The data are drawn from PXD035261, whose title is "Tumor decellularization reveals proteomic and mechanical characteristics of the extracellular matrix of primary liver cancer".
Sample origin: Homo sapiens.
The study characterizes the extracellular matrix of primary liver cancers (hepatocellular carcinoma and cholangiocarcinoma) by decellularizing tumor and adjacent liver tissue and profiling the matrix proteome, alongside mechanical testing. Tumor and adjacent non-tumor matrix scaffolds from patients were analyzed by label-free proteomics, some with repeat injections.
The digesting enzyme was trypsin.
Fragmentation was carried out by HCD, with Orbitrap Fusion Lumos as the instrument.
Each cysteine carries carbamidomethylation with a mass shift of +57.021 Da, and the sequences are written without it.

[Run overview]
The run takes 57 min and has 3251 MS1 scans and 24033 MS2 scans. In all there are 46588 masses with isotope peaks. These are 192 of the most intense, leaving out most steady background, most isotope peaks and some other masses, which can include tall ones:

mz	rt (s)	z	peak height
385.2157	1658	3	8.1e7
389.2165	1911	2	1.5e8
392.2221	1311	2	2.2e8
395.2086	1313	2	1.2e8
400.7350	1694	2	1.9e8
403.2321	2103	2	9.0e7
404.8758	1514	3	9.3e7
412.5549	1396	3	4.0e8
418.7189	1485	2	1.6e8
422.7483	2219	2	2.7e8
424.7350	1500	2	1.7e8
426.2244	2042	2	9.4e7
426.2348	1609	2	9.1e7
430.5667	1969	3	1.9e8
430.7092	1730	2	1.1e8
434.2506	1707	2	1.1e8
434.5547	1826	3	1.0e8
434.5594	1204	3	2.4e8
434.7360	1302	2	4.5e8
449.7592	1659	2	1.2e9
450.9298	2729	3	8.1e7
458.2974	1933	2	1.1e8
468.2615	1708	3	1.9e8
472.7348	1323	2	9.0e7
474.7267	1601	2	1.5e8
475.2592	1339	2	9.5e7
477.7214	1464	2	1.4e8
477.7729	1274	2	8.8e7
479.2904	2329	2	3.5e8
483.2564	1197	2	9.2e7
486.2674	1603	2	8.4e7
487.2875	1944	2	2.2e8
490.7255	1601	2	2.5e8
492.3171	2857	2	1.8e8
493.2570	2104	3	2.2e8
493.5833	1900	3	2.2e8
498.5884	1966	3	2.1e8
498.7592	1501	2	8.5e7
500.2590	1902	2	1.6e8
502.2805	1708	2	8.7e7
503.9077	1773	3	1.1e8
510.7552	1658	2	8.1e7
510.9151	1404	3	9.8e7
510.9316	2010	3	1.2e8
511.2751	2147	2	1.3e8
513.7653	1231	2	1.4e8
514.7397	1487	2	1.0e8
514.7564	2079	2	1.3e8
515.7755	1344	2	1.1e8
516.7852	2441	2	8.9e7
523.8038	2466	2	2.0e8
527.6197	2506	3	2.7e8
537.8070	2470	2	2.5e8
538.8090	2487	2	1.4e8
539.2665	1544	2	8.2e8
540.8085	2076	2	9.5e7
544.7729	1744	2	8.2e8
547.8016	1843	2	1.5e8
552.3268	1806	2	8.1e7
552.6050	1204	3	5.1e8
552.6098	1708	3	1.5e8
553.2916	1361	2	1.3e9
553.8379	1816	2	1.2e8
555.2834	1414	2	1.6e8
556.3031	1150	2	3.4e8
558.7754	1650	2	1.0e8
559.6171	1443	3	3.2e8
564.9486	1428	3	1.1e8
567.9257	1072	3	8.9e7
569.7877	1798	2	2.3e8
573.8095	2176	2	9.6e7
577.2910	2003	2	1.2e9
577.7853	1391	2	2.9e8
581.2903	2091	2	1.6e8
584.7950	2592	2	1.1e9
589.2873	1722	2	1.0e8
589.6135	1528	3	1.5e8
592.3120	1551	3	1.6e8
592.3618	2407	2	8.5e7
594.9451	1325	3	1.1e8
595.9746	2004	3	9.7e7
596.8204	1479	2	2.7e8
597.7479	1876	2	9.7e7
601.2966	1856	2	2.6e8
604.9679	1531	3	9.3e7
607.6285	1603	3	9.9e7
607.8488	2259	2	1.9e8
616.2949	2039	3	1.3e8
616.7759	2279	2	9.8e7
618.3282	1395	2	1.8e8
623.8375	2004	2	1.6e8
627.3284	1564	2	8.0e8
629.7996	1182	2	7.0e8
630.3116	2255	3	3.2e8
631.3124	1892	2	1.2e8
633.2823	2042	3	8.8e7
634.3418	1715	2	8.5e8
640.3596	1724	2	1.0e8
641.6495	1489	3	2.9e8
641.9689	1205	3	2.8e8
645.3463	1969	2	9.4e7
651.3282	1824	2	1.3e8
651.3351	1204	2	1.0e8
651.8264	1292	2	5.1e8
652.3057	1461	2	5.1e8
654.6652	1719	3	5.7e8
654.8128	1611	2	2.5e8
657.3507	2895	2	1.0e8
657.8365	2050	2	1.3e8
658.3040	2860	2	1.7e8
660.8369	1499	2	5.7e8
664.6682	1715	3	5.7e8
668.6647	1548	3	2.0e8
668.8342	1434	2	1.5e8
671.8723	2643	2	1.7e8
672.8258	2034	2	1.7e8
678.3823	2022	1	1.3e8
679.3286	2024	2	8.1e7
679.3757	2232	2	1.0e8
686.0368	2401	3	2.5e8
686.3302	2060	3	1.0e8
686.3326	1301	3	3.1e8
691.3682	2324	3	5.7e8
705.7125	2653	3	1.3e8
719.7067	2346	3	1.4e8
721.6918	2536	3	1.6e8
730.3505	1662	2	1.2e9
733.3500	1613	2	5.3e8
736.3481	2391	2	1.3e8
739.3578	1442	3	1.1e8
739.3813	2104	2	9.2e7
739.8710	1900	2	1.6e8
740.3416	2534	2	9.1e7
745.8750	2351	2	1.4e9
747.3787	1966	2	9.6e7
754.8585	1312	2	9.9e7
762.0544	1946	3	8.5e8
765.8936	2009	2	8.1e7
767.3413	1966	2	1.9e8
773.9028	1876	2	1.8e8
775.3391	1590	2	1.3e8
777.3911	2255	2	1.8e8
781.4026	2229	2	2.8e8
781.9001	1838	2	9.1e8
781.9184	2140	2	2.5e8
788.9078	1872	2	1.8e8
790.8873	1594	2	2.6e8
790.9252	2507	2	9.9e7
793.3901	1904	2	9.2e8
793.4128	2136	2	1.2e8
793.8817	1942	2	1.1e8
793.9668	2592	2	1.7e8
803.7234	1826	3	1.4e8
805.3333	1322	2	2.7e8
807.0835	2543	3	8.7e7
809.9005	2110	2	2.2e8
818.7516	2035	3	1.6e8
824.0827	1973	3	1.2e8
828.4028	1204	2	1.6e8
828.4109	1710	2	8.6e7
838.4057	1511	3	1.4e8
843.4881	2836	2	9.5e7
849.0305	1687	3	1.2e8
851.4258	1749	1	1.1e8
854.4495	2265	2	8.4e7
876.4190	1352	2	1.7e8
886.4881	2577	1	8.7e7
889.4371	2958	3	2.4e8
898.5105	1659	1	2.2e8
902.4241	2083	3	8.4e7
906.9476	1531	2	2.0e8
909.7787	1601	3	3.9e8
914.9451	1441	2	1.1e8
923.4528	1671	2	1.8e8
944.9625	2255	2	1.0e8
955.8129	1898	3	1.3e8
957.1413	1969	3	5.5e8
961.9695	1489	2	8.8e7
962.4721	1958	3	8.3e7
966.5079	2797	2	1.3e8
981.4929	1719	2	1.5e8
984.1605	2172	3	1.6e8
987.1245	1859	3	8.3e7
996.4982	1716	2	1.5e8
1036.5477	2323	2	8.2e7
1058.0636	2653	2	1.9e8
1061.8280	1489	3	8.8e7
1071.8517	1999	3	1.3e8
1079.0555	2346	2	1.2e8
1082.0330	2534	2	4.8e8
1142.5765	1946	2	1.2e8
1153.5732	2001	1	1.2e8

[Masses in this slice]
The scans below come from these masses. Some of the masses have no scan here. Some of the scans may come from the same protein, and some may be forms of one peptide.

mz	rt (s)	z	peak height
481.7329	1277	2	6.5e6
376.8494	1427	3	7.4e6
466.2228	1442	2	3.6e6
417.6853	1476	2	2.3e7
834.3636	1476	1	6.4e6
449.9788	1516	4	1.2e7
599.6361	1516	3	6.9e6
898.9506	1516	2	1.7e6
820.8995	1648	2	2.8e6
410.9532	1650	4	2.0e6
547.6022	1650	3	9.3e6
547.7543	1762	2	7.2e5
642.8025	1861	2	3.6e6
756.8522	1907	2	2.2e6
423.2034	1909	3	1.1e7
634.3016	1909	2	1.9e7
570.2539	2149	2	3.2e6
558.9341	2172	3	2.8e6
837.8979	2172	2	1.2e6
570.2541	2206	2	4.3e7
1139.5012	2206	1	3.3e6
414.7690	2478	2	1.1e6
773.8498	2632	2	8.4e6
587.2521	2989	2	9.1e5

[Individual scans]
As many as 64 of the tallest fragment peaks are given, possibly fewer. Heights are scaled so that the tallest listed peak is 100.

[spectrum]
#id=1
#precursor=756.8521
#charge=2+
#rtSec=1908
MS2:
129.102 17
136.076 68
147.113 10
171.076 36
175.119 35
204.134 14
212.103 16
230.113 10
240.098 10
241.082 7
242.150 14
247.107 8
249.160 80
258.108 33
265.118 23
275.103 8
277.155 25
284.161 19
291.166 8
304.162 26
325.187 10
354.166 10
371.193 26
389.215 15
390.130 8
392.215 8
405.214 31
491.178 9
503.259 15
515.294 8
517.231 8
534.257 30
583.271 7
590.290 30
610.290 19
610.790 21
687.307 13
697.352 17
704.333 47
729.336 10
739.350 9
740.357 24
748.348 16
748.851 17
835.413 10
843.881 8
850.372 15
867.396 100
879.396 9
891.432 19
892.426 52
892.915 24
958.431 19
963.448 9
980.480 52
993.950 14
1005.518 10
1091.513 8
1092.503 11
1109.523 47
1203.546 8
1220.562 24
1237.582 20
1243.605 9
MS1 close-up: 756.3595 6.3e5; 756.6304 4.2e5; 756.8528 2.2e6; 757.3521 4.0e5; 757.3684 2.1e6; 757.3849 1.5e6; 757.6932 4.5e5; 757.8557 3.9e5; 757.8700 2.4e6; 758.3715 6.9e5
Putative peptide: EYDTLGHSAFTSGK (confidence 0.99)
Explained peaks: 136.076 [immonium Y], 265.118 [a2], 891.432 [y9], 129.102 [y1-H2O], 697.352 [y7], 204.134 [y2], 147.113 [y1], 491.178 [b4-H2O], 291.166 [y3], 390.130 [b3-H2O], 275.103 [b2-H2O], 392.215 [y4]
Probable second peptide in the scan: YLQEIYNSNNQK [z=2] - 277.155 [b2], 389.215 [y3], 405.214 [b3], 503.259 [y4], 534.257 [b4], 590.290 [y5], 704.333 [y6], 867.396 [y7], 980.480 [y8], 1109.523 [y9], 1237.582 [y10]

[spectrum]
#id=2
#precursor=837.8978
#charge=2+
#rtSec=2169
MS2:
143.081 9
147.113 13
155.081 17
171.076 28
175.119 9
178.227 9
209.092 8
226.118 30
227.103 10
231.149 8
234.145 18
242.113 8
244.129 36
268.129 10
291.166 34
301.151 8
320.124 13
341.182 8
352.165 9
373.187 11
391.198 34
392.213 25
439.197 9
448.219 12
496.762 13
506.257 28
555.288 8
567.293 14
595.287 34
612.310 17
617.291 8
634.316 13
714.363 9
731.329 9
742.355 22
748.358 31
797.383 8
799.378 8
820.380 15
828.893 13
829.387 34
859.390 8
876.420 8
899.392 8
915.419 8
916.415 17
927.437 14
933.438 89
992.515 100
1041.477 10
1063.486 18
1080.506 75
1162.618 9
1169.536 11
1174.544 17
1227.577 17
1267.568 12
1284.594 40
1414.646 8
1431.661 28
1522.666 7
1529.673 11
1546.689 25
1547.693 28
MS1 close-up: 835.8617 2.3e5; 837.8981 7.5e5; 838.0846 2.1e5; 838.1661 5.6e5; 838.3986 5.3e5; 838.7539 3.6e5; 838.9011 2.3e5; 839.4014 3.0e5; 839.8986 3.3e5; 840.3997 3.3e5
Putative peptide: KDFGFFGQNQNTGSK (confidence 0.99)
Explained peaks: 933.438 [y9], 1080.506 [y10], 1284.594 [y12], 244.129 [b2], 829.387 [p-NH3^2], 391.198 [b3], 291.166 [y3], 595.287 [b5], 748.358 [y7], 226.118 [b2-H2O], 1547.693 [y14 M+1], 1431.661 [y13], 506.257 [y5], 1546.689 [y14], 392.213 [y4], 742.355 [b6], 1063.486 [y10-NH3], 234.145 [y2], 1227.577 [y11], 916.415 [y9-NH3], 927.437 [b8], 567.293 [a5], 320.124 [internal-DFG], 828.893 [p-H2O^2], 147.113 [y1], 634.316 [y6], 1267.568 [y12-NH3], 448.219 [b4], 373.187 [b3-H2O], 1529.673 [y14-NH3], 1169.536 [b10], 1041.477 [b9], 227.103 [b2-NH3], 714.363 [a6], 352.165 [internal-FGF], 731.329 [y7-NH3], 1414.646 [y13-NH3], 617.291 [y6-NH3], 876.420 [y8], 859.390 [y8-NH3], 799.378 [b7], 915.419 [y9-H2O]

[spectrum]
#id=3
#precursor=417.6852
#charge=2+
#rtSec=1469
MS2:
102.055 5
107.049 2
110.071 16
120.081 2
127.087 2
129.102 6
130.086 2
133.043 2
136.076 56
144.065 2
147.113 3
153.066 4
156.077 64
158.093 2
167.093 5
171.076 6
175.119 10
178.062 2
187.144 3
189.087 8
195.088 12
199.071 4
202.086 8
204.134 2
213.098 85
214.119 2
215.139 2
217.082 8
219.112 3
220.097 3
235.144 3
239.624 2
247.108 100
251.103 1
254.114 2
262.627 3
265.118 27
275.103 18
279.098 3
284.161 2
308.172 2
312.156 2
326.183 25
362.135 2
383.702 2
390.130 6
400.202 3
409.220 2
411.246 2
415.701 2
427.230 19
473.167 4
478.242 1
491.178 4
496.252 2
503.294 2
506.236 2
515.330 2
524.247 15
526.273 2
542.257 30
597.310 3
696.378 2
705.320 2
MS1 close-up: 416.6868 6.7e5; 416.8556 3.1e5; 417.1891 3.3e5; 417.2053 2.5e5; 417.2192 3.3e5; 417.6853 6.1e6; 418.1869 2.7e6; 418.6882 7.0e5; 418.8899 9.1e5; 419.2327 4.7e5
Putative peptide: EYDTLGH (confidence 0.99)
Explained peaks: 213.098 [y2], 156.077 [y1], 136.076 [immonium Y], 542.257 [y5], 265.118 [a2], 326.183 [y3], 427.230 [y4], 275.103 [b2-H2O], 110.071 [immonium H], 524.247 [y5-H2O], 195.088 [y2-H2O], 217.082 [internal-DT], 189.087 [internal-DT-CO], 390.130 [b3-H2O], 102.055 [a1], 491.178 [b4-H2O], 199.071 [internal-DT-H2O], 262.627 [y5-H2O^2], 187.144 [internal-TL-CO], 279.098 [internal-YD], 215.139 [internal-TL], 409.220 [y4-H2O], 705.320 [y6], 214.119 [y4^2], 308.172 [y3-H2O], 251.103 [internal-YD-CO]

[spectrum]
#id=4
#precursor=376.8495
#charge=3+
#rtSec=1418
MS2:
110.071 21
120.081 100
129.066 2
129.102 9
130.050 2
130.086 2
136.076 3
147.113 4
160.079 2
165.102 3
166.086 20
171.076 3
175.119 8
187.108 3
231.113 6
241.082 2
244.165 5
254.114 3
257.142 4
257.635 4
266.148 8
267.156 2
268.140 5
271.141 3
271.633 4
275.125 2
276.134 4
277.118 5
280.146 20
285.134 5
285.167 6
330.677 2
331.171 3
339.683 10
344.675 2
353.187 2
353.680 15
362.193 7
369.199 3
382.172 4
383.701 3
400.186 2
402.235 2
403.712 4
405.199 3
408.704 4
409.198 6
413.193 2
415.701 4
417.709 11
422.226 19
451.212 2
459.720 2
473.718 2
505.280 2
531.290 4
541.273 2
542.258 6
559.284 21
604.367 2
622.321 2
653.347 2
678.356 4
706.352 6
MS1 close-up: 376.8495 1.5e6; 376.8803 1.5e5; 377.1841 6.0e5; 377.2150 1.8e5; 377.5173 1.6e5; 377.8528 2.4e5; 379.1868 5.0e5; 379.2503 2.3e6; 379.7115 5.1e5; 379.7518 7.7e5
Putative peptide: QRHHFQEF (confidence 0.99)
Explained peaks: 120.081 [immonium F], 110.071 [immonium H], 559.284 [b4], 280.146 [b4^2], 166.086 [y1], 422.226 [b3], 353.680 [b5^2], 417.709 [b6^2], 542.258 [b4-NH3], 285.167 [b2], 706.352 [b5], 409.198 [b6-NH3^2], 277.118 [y2-H2O], 268.140 [b2-NH3], 285.134 [internal-HF], 276.134 [internal-FQ], 678.356 [a5], 408.704 [b6-H2O^2], 531.290 [a4], 257.142 [internal-HF-CO], 271.633 [b4-NH3^2], 405.199 [b3-NH3], 271.141 [b4-H2O^2], 344.675 [b5-H2O^2], 541.273 [b4-H2O], 275.125 [internal-HH], 267.156 [b2-H2O], 473.718 [b7-NH3^2], 413.193 [internal-HFQ]

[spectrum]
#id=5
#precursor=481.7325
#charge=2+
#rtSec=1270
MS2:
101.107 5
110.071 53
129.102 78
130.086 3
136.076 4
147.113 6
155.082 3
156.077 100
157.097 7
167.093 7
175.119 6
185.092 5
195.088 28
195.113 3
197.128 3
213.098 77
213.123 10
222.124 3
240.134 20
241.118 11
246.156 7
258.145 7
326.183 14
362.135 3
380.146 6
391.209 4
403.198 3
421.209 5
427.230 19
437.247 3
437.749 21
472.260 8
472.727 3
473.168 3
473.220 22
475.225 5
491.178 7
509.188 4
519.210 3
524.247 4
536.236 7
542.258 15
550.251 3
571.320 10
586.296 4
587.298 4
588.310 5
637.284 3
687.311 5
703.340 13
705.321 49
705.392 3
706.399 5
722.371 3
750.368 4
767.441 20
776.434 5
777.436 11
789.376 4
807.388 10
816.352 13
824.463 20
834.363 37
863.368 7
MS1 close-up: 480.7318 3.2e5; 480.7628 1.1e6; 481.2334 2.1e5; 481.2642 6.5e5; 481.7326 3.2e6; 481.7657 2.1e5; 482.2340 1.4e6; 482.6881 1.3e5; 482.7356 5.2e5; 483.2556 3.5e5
Relative to scan 3, this peptide measures about 128.09 Da heavier. Recurring here: that scan's y1, y2, y3, y4, y5 and y6.
Putative peptide: KEYDTLGH (confidence 0.99)
Explained peaks: 156.077 [y1], 213.098 [y2], 110.071 [immonium H], 705.321 [y6], 834.363 [y7], 195.088 [y2-H2O], 473.220 [p-NH3^2], 240.134 [b2-H2O], 427.230 [y4], 542.258 [y5], 326.183 [y3], 816.352 [y7-H2O], 241.118 [b2-NH3], 807.388 [b7], 258.145 [b2], 536.236 [b4], 380.146 [internal-YDT], 101.107 [a1], 687.311 [y6-H2O], 421.209 [b3], 136.076 [immonium Y], 789.376 [b7-H2O], 509.188 [internal-EYDT], 750.368 [b6], 524.247 [y5-H2O], 519.210 [b4-NH3], 362.135 [internal-YDT-H2O], 722.371 [a6], 403.198 [b3-H2O], 637.284 [b5], 472.727 [p-H2O^2]

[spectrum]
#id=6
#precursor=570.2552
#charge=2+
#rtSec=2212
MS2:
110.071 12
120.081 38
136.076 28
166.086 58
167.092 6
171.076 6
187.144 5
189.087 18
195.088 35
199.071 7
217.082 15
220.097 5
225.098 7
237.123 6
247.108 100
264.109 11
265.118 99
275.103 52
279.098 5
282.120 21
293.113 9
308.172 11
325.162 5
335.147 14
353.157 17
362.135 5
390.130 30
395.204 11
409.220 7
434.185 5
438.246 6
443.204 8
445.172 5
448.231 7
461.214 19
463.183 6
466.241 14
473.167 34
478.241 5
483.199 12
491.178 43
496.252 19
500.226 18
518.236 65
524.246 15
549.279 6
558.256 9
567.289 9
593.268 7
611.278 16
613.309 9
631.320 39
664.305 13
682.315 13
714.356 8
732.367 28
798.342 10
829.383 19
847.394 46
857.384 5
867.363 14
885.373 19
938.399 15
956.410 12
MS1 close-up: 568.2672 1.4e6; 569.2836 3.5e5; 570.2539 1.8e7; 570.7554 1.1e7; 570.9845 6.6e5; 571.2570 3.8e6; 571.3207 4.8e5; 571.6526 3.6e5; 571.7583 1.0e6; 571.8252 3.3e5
Against scan 3, this peptide measures about 305.14 Da heavier. Shifted by that mass: scan 3's y1 to 461.214 (y4 here), y2 to 518.236 (y5 here), y3 to 631.320 (y6 here), y4 to 732.367 (y7 here), y5 to 847.394 (y8 here).
Putative peptide: EYDTLGHSAF (confidence 0.99)
Explained peaks: 265.118 [a2], 518.236 [y5], 166.086 [y1], 275.103 [b2-H2O], 847.394 [y8], 491.178 [b4-H2O], 631.320 [y6], 120.081 [immonium F], 195.088 [internal-GH], 390.130 [b3-H2O], 136.076 [immonium Y], 732.367 [y7], 282.120 [internal-GHS], 829.383 [y8-H2O], 461.214 [y4], 885.373 [b8-H2O], 189.087 [internal-DT-CO], 500.226 [y5-H2O], 353.157 [internal-GHSA], 217.082 [internal-DT], 956.410 [b9-H2O], 110.071 [immonium H], 395.204 [internal-LGHS], 308.172 [internal-LGH], 264.109 [internal-GHS-H2O], 798.342 [b7-H2O], 293.113 [b2], 613.309 [y6-H2O], 714.356 [y7-H2O], 443.204 [y4-H2O], 225.098 [internal-HS], 199.071 [internal-DT-H2O], 409.220 [internal-TLGH], 167.092 [internal-GH-CO], 237.123 [y2], 279.098 [internal-YD]

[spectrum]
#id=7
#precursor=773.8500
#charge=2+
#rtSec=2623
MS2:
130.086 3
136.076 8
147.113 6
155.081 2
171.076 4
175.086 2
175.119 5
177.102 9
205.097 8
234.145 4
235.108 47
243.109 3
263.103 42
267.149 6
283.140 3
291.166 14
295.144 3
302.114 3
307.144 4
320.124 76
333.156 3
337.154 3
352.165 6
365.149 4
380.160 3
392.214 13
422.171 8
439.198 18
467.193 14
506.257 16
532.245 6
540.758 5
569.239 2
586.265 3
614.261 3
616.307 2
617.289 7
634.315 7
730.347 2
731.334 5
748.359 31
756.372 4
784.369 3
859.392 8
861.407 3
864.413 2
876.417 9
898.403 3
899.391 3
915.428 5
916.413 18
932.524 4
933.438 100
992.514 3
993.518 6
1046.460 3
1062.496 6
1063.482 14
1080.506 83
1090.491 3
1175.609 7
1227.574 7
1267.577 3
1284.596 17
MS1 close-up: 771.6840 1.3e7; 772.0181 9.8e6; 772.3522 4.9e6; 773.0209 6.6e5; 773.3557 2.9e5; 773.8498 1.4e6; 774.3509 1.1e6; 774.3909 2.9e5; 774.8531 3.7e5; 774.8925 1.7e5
Against scan 2, this peptide measures about 128.10 Da lighter. Recurring here: scan 2's y5, y6, y7, y8, y9, y10, y11 and y12. Shifted by that mass: that scan's b3 to 263.103 (b2 here), b4 to 320.124 (b3 here), b5 to 467.193 (b4 here), b6 to 614.261 (b5 here).
Putative peptide: DFGFFGQNQNTGSK (confidence 0.99)
Explained peaks: 933.438 [y9], 1080.506 [y10], 320.124 [b3], 235.108 [a2], 263.103 [b2], 748.359 [y7], 439.198 [a4], 916.413 [y9-NH3], 1284.596 [y12], 506.257 [y5], 1063.482 [y10-NH3], 467.193 [b4], 291.166 [y3], 392.214 [y4], 177.102 [internal-FG-CO], 876.417 [y8], 859.392 [y8-NH3], 205.097 [internal-FG], 1227.574 [y11], 634.315 [y6], 617.289 [y6-NH3], 267.149 [internal-FF-CO], 147.113 [y1], 352.165 [internal-FGF], 1062.496 [y10-H2O], 532.245 [y10-NH3^2], 915.428 [y9-H2O], 731.334 [y7-NH3], 540.758 [y10^2], 234.145 [y2], 243.109 [internal-QN], 614.261 [b5], 1267.577 [y12-NH3], 295.144 [internal-FF], 586.265 [a5], 333.156 [internal-FGQ], 130.086 [y1-NH3], 302.114 [b3-H2O], 730.347 [y7-H2O], 616.307 [y6-H2O]

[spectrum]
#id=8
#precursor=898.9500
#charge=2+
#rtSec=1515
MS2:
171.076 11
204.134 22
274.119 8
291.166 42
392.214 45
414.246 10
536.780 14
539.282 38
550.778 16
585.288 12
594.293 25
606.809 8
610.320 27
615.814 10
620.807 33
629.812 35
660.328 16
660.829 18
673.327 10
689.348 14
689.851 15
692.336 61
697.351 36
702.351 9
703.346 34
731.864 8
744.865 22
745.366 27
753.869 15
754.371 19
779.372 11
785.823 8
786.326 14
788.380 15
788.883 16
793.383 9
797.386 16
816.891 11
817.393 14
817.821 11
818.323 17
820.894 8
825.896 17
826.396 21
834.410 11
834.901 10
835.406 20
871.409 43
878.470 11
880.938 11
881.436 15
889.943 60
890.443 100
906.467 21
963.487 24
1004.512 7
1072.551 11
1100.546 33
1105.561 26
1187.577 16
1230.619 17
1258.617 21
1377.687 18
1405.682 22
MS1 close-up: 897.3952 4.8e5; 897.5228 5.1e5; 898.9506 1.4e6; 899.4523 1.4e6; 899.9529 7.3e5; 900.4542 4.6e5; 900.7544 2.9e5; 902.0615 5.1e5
Relative to scan 1, this peptide measures about 284.20 Da heavier. Shared peaks include that scan's y2, y3, y4 and y7.
Putative peptide: RKEYDTLGHSAFTSGK (confidence 0.99)
Explained peaks: 890.443 [p-NH3^2], 692.336 [b5], 889.943 [p-H2O^2], 392.214 [y4], 291.166 [y3], 539.282 [y5], 697.351 [y7], 629.812 [b11^2], 703.346 [b12^2], 1100.546 [b9], 620.807 [b11-H2O^2], 745.366 [b13-H2O^2 M+1], 610.320 [y6], 1105.561 [y11], 594.293 [b10^2], 963.487 [b8], 744.865 [b13-H2O^2], 204.134 [y2], 1405.682 [b12], 906.467 [b7], 826.396 [b15^2 M+1], 1258.617 [b11], 754.371 [b13^2 M+1], 1377.687 [a12], 1230.619 [a11], 825.896 [b15^2], 797.386 [b14^2], 788.883 [b14-H2O^2 M+1], 550.778 [b9^2], 1187.577 [b10], 788.380 [b14-H2O^2], 753.869 [b13^2], 817.393 [b15-H2O^2 M+1], 585.288 [b10-H2O^2], 816.891 [b15-H2O^2], 878.470 [a7], 834.410 [y8], 1072.551 [a9], 414.246 [b3], 793.383 [b6], 820.894 [y15^2], 1004.512 [y10]

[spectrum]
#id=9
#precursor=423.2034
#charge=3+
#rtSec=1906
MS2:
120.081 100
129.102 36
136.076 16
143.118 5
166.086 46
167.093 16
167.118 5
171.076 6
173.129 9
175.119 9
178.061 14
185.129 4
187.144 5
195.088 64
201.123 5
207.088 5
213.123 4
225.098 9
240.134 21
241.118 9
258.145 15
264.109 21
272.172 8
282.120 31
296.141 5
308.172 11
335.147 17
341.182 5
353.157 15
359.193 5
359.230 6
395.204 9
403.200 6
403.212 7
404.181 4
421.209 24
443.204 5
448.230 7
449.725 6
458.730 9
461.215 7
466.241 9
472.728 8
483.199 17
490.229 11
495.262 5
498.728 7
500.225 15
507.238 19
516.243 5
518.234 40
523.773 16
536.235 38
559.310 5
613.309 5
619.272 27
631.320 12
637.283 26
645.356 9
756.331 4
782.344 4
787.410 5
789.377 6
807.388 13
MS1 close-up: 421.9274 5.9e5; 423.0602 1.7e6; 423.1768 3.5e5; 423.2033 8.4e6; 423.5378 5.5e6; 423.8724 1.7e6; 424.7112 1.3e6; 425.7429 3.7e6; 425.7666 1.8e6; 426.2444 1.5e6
Compared with scan 6, the neutral mass is about 128.09 Da heavier. Shared peaks include scan 6's y1, y4, y5 and y6. Moved by the same mass: that scan's b2 to 421.209 (b3 here).
Putative peptide: KEYDTLGHSAF (confidence 0.99)
Explained peaks: 120.081 [immonium F], 195.088 [internal-GH], 166.086 [y1], 518.234 [y5], 536.235 [b4], 282.120 [internal-GHS], 619.272 [b5-H2O], 637.283 [b5], 421.209 [b3], 240.134 [b2-H2O], 264.109 [internal-GHS-H2O], 507.238 [b9-H2O^2], 136.076 [immonium Y], 167.093 [internal-GH-CO], 353.157 [internal-GHSA], 500.225 [y5-H2O], 258.145 [b2], 807.388 [b7], 631.320 [y6], 308.172 [internal-LGH], 395.204 [internal-LGHS], 225.098 [internal-HS], 241.118 [b2-NH3], 472.728 [b8^2], 461.215 [y4], 403.200 [b3-H2O], 789.377 [b7-H2O], 613.309 [y6-H2O], 516.243 [b9^2], 207.088 [internal-HS-H2O], 443.204 [y4-H2O], 404.181 [b3-NH3]

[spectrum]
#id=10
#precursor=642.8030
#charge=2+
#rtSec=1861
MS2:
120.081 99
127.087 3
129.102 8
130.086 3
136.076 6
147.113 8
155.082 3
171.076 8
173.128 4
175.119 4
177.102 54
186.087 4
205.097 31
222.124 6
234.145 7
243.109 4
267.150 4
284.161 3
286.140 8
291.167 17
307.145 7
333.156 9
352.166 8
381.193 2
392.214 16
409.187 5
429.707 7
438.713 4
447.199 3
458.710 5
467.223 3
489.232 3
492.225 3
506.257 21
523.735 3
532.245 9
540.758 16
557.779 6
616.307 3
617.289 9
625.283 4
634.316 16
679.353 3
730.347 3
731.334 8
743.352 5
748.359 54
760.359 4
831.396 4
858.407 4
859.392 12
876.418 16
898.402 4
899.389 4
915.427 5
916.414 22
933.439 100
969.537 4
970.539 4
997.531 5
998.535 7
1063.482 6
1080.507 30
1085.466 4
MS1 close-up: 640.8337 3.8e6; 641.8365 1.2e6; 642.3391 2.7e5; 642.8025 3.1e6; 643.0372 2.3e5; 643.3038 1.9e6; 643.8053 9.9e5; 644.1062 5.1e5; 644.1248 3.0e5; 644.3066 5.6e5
Compared with scan 7, this peptide measures about 262.09 Da lighter. Shared peaks include that scan's y4, y5, y6, y7, y8, y9, y10 and y10^2. Shifted by that mass: scan 7's b4 to 205.097 (b2 here), b5 to 352.166 (b3 here).
Putative peptide: GFFGQNQNTGSK (confidence 0.99)
Explained peaks: 933.439 [y9], 120.081 [immonium F], 177.102 [a2], 748.359 [y7], 205.097 [b2], 1080.507 [y10], 916.414 [y9-NH3], 506.257 [y5], 291.167 [y3], 540.758 [y10^2], 876.418 [y8], 634.316 [y6], 392.214 [y4], 859.392 [y8-NH3], 532.245 [y10-NH3^2], 617.289 [y6-NH3], 333.156 [internal-FGQ], 129.102 [y1-H2O], 352.166 [b3], 731.334 [y7-NH3], 147.113 [y1], 234.145 [y2], 429.707 [y8-H2O^2], 1063.482 [y10-NH3], 409.187 [b4], 458.710 [y9-NH3^2], 915.427 [y9-H2O], 186.087 [internal-GQ], 438.713 [y8^2], 243.109 [internal-QN], 858.407 [y8-H2O], 467.223 [y9^2], 130.086 [y1-NH3], 447.199 [internal-FGQN], 489.232 [y5-NH3], 616.307 [y6-H2O], 730.347 [y7-H2O], 381.193 [a4]

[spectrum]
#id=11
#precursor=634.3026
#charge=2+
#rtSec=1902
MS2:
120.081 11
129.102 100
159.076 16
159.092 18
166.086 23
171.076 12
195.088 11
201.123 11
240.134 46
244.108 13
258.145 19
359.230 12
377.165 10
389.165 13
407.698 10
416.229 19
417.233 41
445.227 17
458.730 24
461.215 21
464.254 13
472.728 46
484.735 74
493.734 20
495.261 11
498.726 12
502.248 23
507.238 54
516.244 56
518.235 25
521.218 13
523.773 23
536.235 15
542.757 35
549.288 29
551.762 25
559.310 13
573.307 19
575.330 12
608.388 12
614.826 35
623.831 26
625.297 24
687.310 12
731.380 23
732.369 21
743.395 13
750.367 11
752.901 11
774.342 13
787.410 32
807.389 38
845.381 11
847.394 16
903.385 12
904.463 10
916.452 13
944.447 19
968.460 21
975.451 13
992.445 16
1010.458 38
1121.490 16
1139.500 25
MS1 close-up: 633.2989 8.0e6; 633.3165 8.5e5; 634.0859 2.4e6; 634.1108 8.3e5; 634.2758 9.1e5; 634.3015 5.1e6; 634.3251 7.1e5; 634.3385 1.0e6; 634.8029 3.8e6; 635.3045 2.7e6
The same neutral mass as scan 9, at another charge and at about the same time. Recurring here: scan 9's b2, b4, b7, b8^2, b9^2, y1, y4 and y5.
Putative peptide: KEYDTLGHSAF (confidence 0.99)
Explained peaks: 516.244 [b9^2], 507.238 [b9-H2O^2], 240.134 [b2-H2O], 472.728 [b8^2], 1010.458 [y9], 807.389 [b7], 542.757 [b10-H2O^2], 1139.500 [y10], 551.762 [b10^2], 518.235 [y5], 625.297 [p-H2O^2], 166.086 [y1], 732.369 [y7], 461.215 [y4], 944.447 [b8], 258.145 [b2], 847.394 [y8], 159.076 [internal-SA], 1121.490 [y10-H2O], 992.445 [y9-H2O], 536.235 [b4], 916.452 [a8], 120.081 [immonium F], 750.367 [b6], 195.088 [internal-GH]

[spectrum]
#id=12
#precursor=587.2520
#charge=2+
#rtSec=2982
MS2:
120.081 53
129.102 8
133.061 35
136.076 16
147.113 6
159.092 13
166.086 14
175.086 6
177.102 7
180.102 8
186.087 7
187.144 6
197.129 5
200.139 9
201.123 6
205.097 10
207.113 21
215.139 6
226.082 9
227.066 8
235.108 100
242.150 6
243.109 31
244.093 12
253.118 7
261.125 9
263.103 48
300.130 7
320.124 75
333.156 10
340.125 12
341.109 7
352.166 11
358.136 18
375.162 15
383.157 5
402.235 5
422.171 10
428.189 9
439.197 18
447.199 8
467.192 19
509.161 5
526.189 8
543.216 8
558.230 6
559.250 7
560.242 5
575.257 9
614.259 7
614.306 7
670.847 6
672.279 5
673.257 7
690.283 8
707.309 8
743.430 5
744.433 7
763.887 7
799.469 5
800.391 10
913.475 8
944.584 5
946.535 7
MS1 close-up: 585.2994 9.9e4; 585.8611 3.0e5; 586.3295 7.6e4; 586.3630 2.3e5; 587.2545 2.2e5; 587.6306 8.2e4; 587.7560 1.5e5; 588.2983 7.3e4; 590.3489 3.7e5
Against scan 7, this peptide measures about 373.20 Da lighter. Recurring here: scan 7's b2, b3, b4 and b5. Moved by the same mass: scan 7's y5 to 133.061 (y1 here), y7 to 375.162 (y3 here), y9 to 560.242 (y5 here), y10 to 707.309 (y6 here).
Putative peptide: DFGFFGQNQN (confidence 0.99)
Explained peaks: 235.108 [a2], 320.124 [b3], 120.081 [immonium F], 263.103 [b2], 133.061 [y1], 243.109 [y2-H2O], 467.192 [b4], 358.136 [y3-NH3], 439.197 [a4], 375.162 [y3], 244.093 [y2-NH3], 352.166 [internal-FGF], 333.156 [internal-FGQ], 205.097 [internal-FG], 428.189 [internal-GQNQ], 707.309 [y6], 543.216 [y5-NH3], 690.283 [y6-NH3], 447.199 [internal-FGQN], 186.087 [internal-GQ], 177.102 [internal-FG-CO], 300.130 [internal-GQN], 614.259 [b5], 560.242 [y5]

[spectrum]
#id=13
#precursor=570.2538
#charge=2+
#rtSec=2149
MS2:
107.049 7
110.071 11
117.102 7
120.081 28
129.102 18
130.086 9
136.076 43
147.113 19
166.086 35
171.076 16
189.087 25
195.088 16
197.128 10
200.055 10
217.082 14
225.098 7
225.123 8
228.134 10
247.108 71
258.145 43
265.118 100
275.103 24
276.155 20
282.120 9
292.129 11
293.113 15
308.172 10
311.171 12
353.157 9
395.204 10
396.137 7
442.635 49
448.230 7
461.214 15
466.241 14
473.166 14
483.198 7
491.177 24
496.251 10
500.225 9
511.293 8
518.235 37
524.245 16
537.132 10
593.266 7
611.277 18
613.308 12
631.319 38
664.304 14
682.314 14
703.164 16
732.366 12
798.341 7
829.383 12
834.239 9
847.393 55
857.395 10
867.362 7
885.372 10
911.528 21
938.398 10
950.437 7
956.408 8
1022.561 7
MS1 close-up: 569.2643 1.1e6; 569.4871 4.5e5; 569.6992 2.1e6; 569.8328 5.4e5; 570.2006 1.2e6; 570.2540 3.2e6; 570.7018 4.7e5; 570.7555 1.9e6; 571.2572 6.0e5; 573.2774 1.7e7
The same precursor as scan 6. Shared peaks include that scan's b2, y1, y4, y5, y6, y7 and y8.
Putative peptide: EYDTLGHSAF (confidence 0.99)
Explained peaks: 265.118 [a2], 847.393 [y8], 136.076 [immonium Y], 631.319 [y6], 518.235 [y5], 166.086 [y1], 120.081 [immonium F], 189.087 [internal-DT-CO], 275.103 [b2-H2O], 491.177 [b4-H2O], 195.088 [internal-GH], 461.214 [y4], 293.113 [b2], 217.082 [internal-DT], 829.383 [y8-H2O], 732.366 [y7], 613.308 [y6-H2O], 110.071 [immonium H], 885.372 [b8-H2O], 308.172 [internal-LGH], 395.204 [internal-LGHS], 500.225 [y5-H2O], 282.120 [internal-GHS], 353.157 [internal-GHSA], 956.408 [b9-H2O], 225.098 [internal-HS], 798.341 [b7-H2O]

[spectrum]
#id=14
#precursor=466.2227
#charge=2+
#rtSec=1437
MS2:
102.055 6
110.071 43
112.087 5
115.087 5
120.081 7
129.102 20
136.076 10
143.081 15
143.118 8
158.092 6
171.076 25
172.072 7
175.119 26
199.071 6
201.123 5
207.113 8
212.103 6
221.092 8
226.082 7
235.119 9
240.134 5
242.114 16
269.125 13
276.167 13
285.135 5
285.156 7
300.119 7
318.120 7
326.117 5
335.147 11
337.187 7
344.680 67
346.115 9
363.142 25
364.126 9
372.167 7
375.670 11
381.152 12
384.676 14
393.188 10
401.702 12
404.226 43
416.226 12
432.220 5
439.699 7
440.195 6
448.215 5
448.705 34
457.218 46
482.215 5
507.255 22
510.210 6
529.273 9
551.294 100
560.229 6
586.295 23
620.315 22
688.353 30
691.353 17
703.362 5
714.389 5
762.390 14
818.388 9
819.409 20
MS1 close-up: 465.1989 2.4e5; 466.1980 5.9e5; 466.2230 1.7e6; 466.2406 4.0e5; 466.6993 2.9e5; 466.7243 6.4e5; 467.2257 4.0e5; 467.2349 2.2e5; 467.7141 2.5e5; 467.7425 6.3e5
Putative peptide: ENHFQTR (confidence 0.99)
Explained peaks: 551.294 [y4], 344.680 [y5^2], 457.218 [p-H2O^2], 110.071 [immonium H], 404.226 [y3], 688.353 [y5], 175.119 [y1], 363.142 [b3-H2O], 276.167 [y2], 401.702 [y6^2], 381.152 [b3], 393.188 [y6-NH3^2], 364.126 [b3-NH3], 120.081 [immonium F], 226.082 [b2-H2O], 158.092 [y1-NH3], 102.055 [a1], 510.210 [b4-H2O], 285.135 [internal-HF], 112.087 [immonium R-NH3]

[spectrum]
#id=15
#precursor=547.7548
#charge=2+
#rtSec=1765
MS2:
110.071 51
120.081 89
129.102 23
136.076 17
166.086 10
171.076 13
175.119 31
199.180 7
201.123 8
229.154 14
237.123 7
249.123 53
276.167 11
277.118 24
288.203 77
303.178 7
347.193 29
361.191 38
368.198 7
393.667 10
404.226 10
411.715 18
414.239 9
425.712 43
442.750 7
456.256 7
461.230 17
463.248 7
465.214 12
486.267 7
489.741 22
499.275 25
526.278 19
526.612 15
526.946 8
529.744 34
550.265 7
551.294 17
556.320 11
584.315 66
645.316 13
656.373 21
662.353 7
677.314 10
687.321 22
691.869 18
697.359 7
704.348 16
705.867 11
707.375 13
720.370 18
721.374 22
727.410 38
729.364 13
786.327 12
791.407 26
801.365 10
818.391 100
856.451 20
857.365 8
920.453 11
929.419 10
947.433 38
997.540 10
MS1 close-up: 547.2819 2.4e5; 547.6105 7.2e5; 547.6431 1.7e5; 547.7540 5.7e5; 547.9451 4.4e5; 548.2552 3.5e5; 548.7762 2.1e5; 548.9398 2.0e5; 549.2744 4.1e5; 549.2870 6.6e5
Compared with scan 14, the neutral mass is about 163.06 Da heavier. The peaks in common include scan 14's y1, y2, y3 and y4.
Putative peptide: FENH[Oxidation]FQTR (confidence 0.90)
Explained peaks: 818.391 [y6], 120.081 [immonium F], 249.123 [a2], 110.071 [immonium H], 947.433 [y7], 175.119 [y1], 277.118 [b2], 687.321 [y5-NH3], 551.294 [y4], 704.348 [y5], 465.214 [y7-H2O^2], 276.167 [y2], 929.419 [y7-H2O], 801.365 [y6-NH3], 404.226 [y3]

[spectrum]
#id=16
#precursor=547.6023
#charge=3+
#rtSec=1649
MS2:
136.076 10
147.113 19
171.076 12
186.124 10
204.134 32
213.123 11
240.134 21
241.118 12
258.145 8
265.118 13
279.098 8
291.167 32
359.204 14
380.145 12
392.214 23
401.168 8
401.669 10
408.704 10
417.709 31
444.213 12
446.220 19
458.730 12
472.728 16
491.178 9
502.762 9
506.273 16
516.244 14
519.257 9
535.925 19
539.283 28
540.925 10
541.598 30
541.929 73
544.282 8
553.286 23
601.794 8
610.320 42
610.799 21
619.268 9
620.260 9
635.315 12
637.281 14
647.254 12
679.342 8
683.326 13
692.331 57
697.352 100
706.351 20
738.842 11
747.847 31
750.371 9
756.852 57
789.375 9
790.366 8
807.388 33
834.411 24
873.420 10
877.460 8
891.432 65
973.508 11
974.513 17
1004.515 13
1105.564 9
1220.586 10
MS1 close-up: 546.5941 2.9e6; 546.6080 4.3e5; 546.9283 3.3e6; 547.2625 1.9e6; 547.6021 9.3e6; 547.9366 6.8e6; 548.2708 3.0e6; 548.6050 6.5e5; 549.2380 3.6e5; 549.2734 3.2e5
Relative to scan 1, this peptide measures about 128.10 Da heavier. The peaks in common include scan 1's y1, y2, y3, y4, y7 and y9.
Putative peptide: KEYDTLGHSAFTSGK (confidence 0.99)
Explained peaks: 697.352 [y7], 541.929 [p-NH3^3], 891.432 [y9], 692.331 [y13^2], 756.852 [y14^2], 610.320 [y6], 807.388 [b7], 291.167 [y3], 204.134 [y2], 417.709 [y8^2], 747.847 [b14^2], 541.598 [p-H2O^3], 539.283 [y5], 834.411 [y8], 553.286 [y11^2], 392.214 [y4], 610.799 [y12^2], 240.134 [b2-H2O], 446.220 [y9^2], 147.113 [y1], 472.728 [b8^2], 637.281 [b5], 516.244 [b9^2], 683.326 [y13-H2O^2], 1004.515 [y10], 241.118 [b2-NH3], 380.145 [internal-YDT], 738.842 [b14-H2O^2], 408.704 [y8-H2O^2], 136.076 [immonium Y], 1220.586 [y12], 873.420 [y9-H2O], 186.124 [y2-H2O], 750.371 [b6], 620.260 [b5-NH3], 1105.564 [y11], 502.762 [y10^2], 619.268 [b5-H2O], 789.375 [b7-H2O], 790.366 [b7-NH3], 679.342 [y7-H2O], 258.145 [b2], 601.794 [y12-H2O^2], 544.282 [y11-H2O^2], 279.098 [internal-YD]
Probable second peptide in the scan: ESSSHHPGIAEFPSR [z=3] - 359.204 [y3], 506.273 [y4], 635.315 [y5], 706.351 [y6], 973.508 [y9]

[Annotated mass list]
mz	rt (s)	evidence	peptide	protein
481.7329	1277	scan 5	KEYDTLGH	DNAJB9
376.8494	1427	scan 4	QRHHFQEF	DNAJB9
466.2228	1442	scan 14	ENHFQTR	DNAJB9
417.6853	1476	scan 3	EYDTLGH	DNAJB9
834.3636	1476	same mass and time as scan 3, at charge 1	EYDTLGH	DNAJB9
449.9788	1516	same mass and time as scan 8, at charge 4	RKEYDTLGHSAFTSGK	DNAJB9
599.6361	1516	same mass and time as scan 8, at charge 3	RKEYDTLGHSAFTSGK	DNAJB9
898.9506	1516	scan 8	RKEYDTLGHSAFTSGK	DNAJB9
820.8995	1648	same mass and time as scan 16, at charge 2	KEYDTLGHSAFTSGK	DNAJB9
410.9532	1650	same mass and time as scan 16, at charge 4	KEYDTLGHSAFTSGK	DNAJB9
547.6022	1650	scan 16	KEYDTLGHSAFTSGK	DNAJB9
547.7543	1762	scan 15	FENH[Oxidation]FQTR	DNAJB9
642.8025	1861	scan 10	GFFGQNQNTGSK	DNAJB9
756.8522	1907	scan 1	EYDTLGHSAFTSGK	DNAJB9
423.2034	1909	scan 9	KEYDTLGHSAF	DNAJB9
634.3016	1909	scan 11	KEYDTLGHSAF	DNAJB9
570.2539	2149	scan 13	EYDTLGHSAF	DNAJB9
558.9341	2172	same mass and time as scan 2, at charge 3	KDFGFFGQNQNTGSK	DNAJB9
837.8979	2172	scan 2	KDFGFFGQNQNTGSK	DNAJB9
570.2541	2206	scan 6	EYDTLGHSAF	DNAJB9
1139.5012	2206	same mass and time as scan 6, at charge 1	EYDTLGHSAF	DNAJB9
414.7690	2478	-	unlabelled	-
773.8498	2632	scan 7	DFGFFGQNQNTGSK	DNAJB9
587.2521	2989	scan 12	DFGFFGQNQN	DNAJB9

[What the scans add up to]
- Scans 1, 2, 3, 4, 5, 6, 7, 8, 9, 10, 11, 12, 13, 14, 15 and 16: 14 peptides of DnaJ homolog subfamily B member 9 (DNAJB9, Q9UBS3). These scans cover residues 83-98, 120-134, 137-144 and 152-159 of its 223 residues.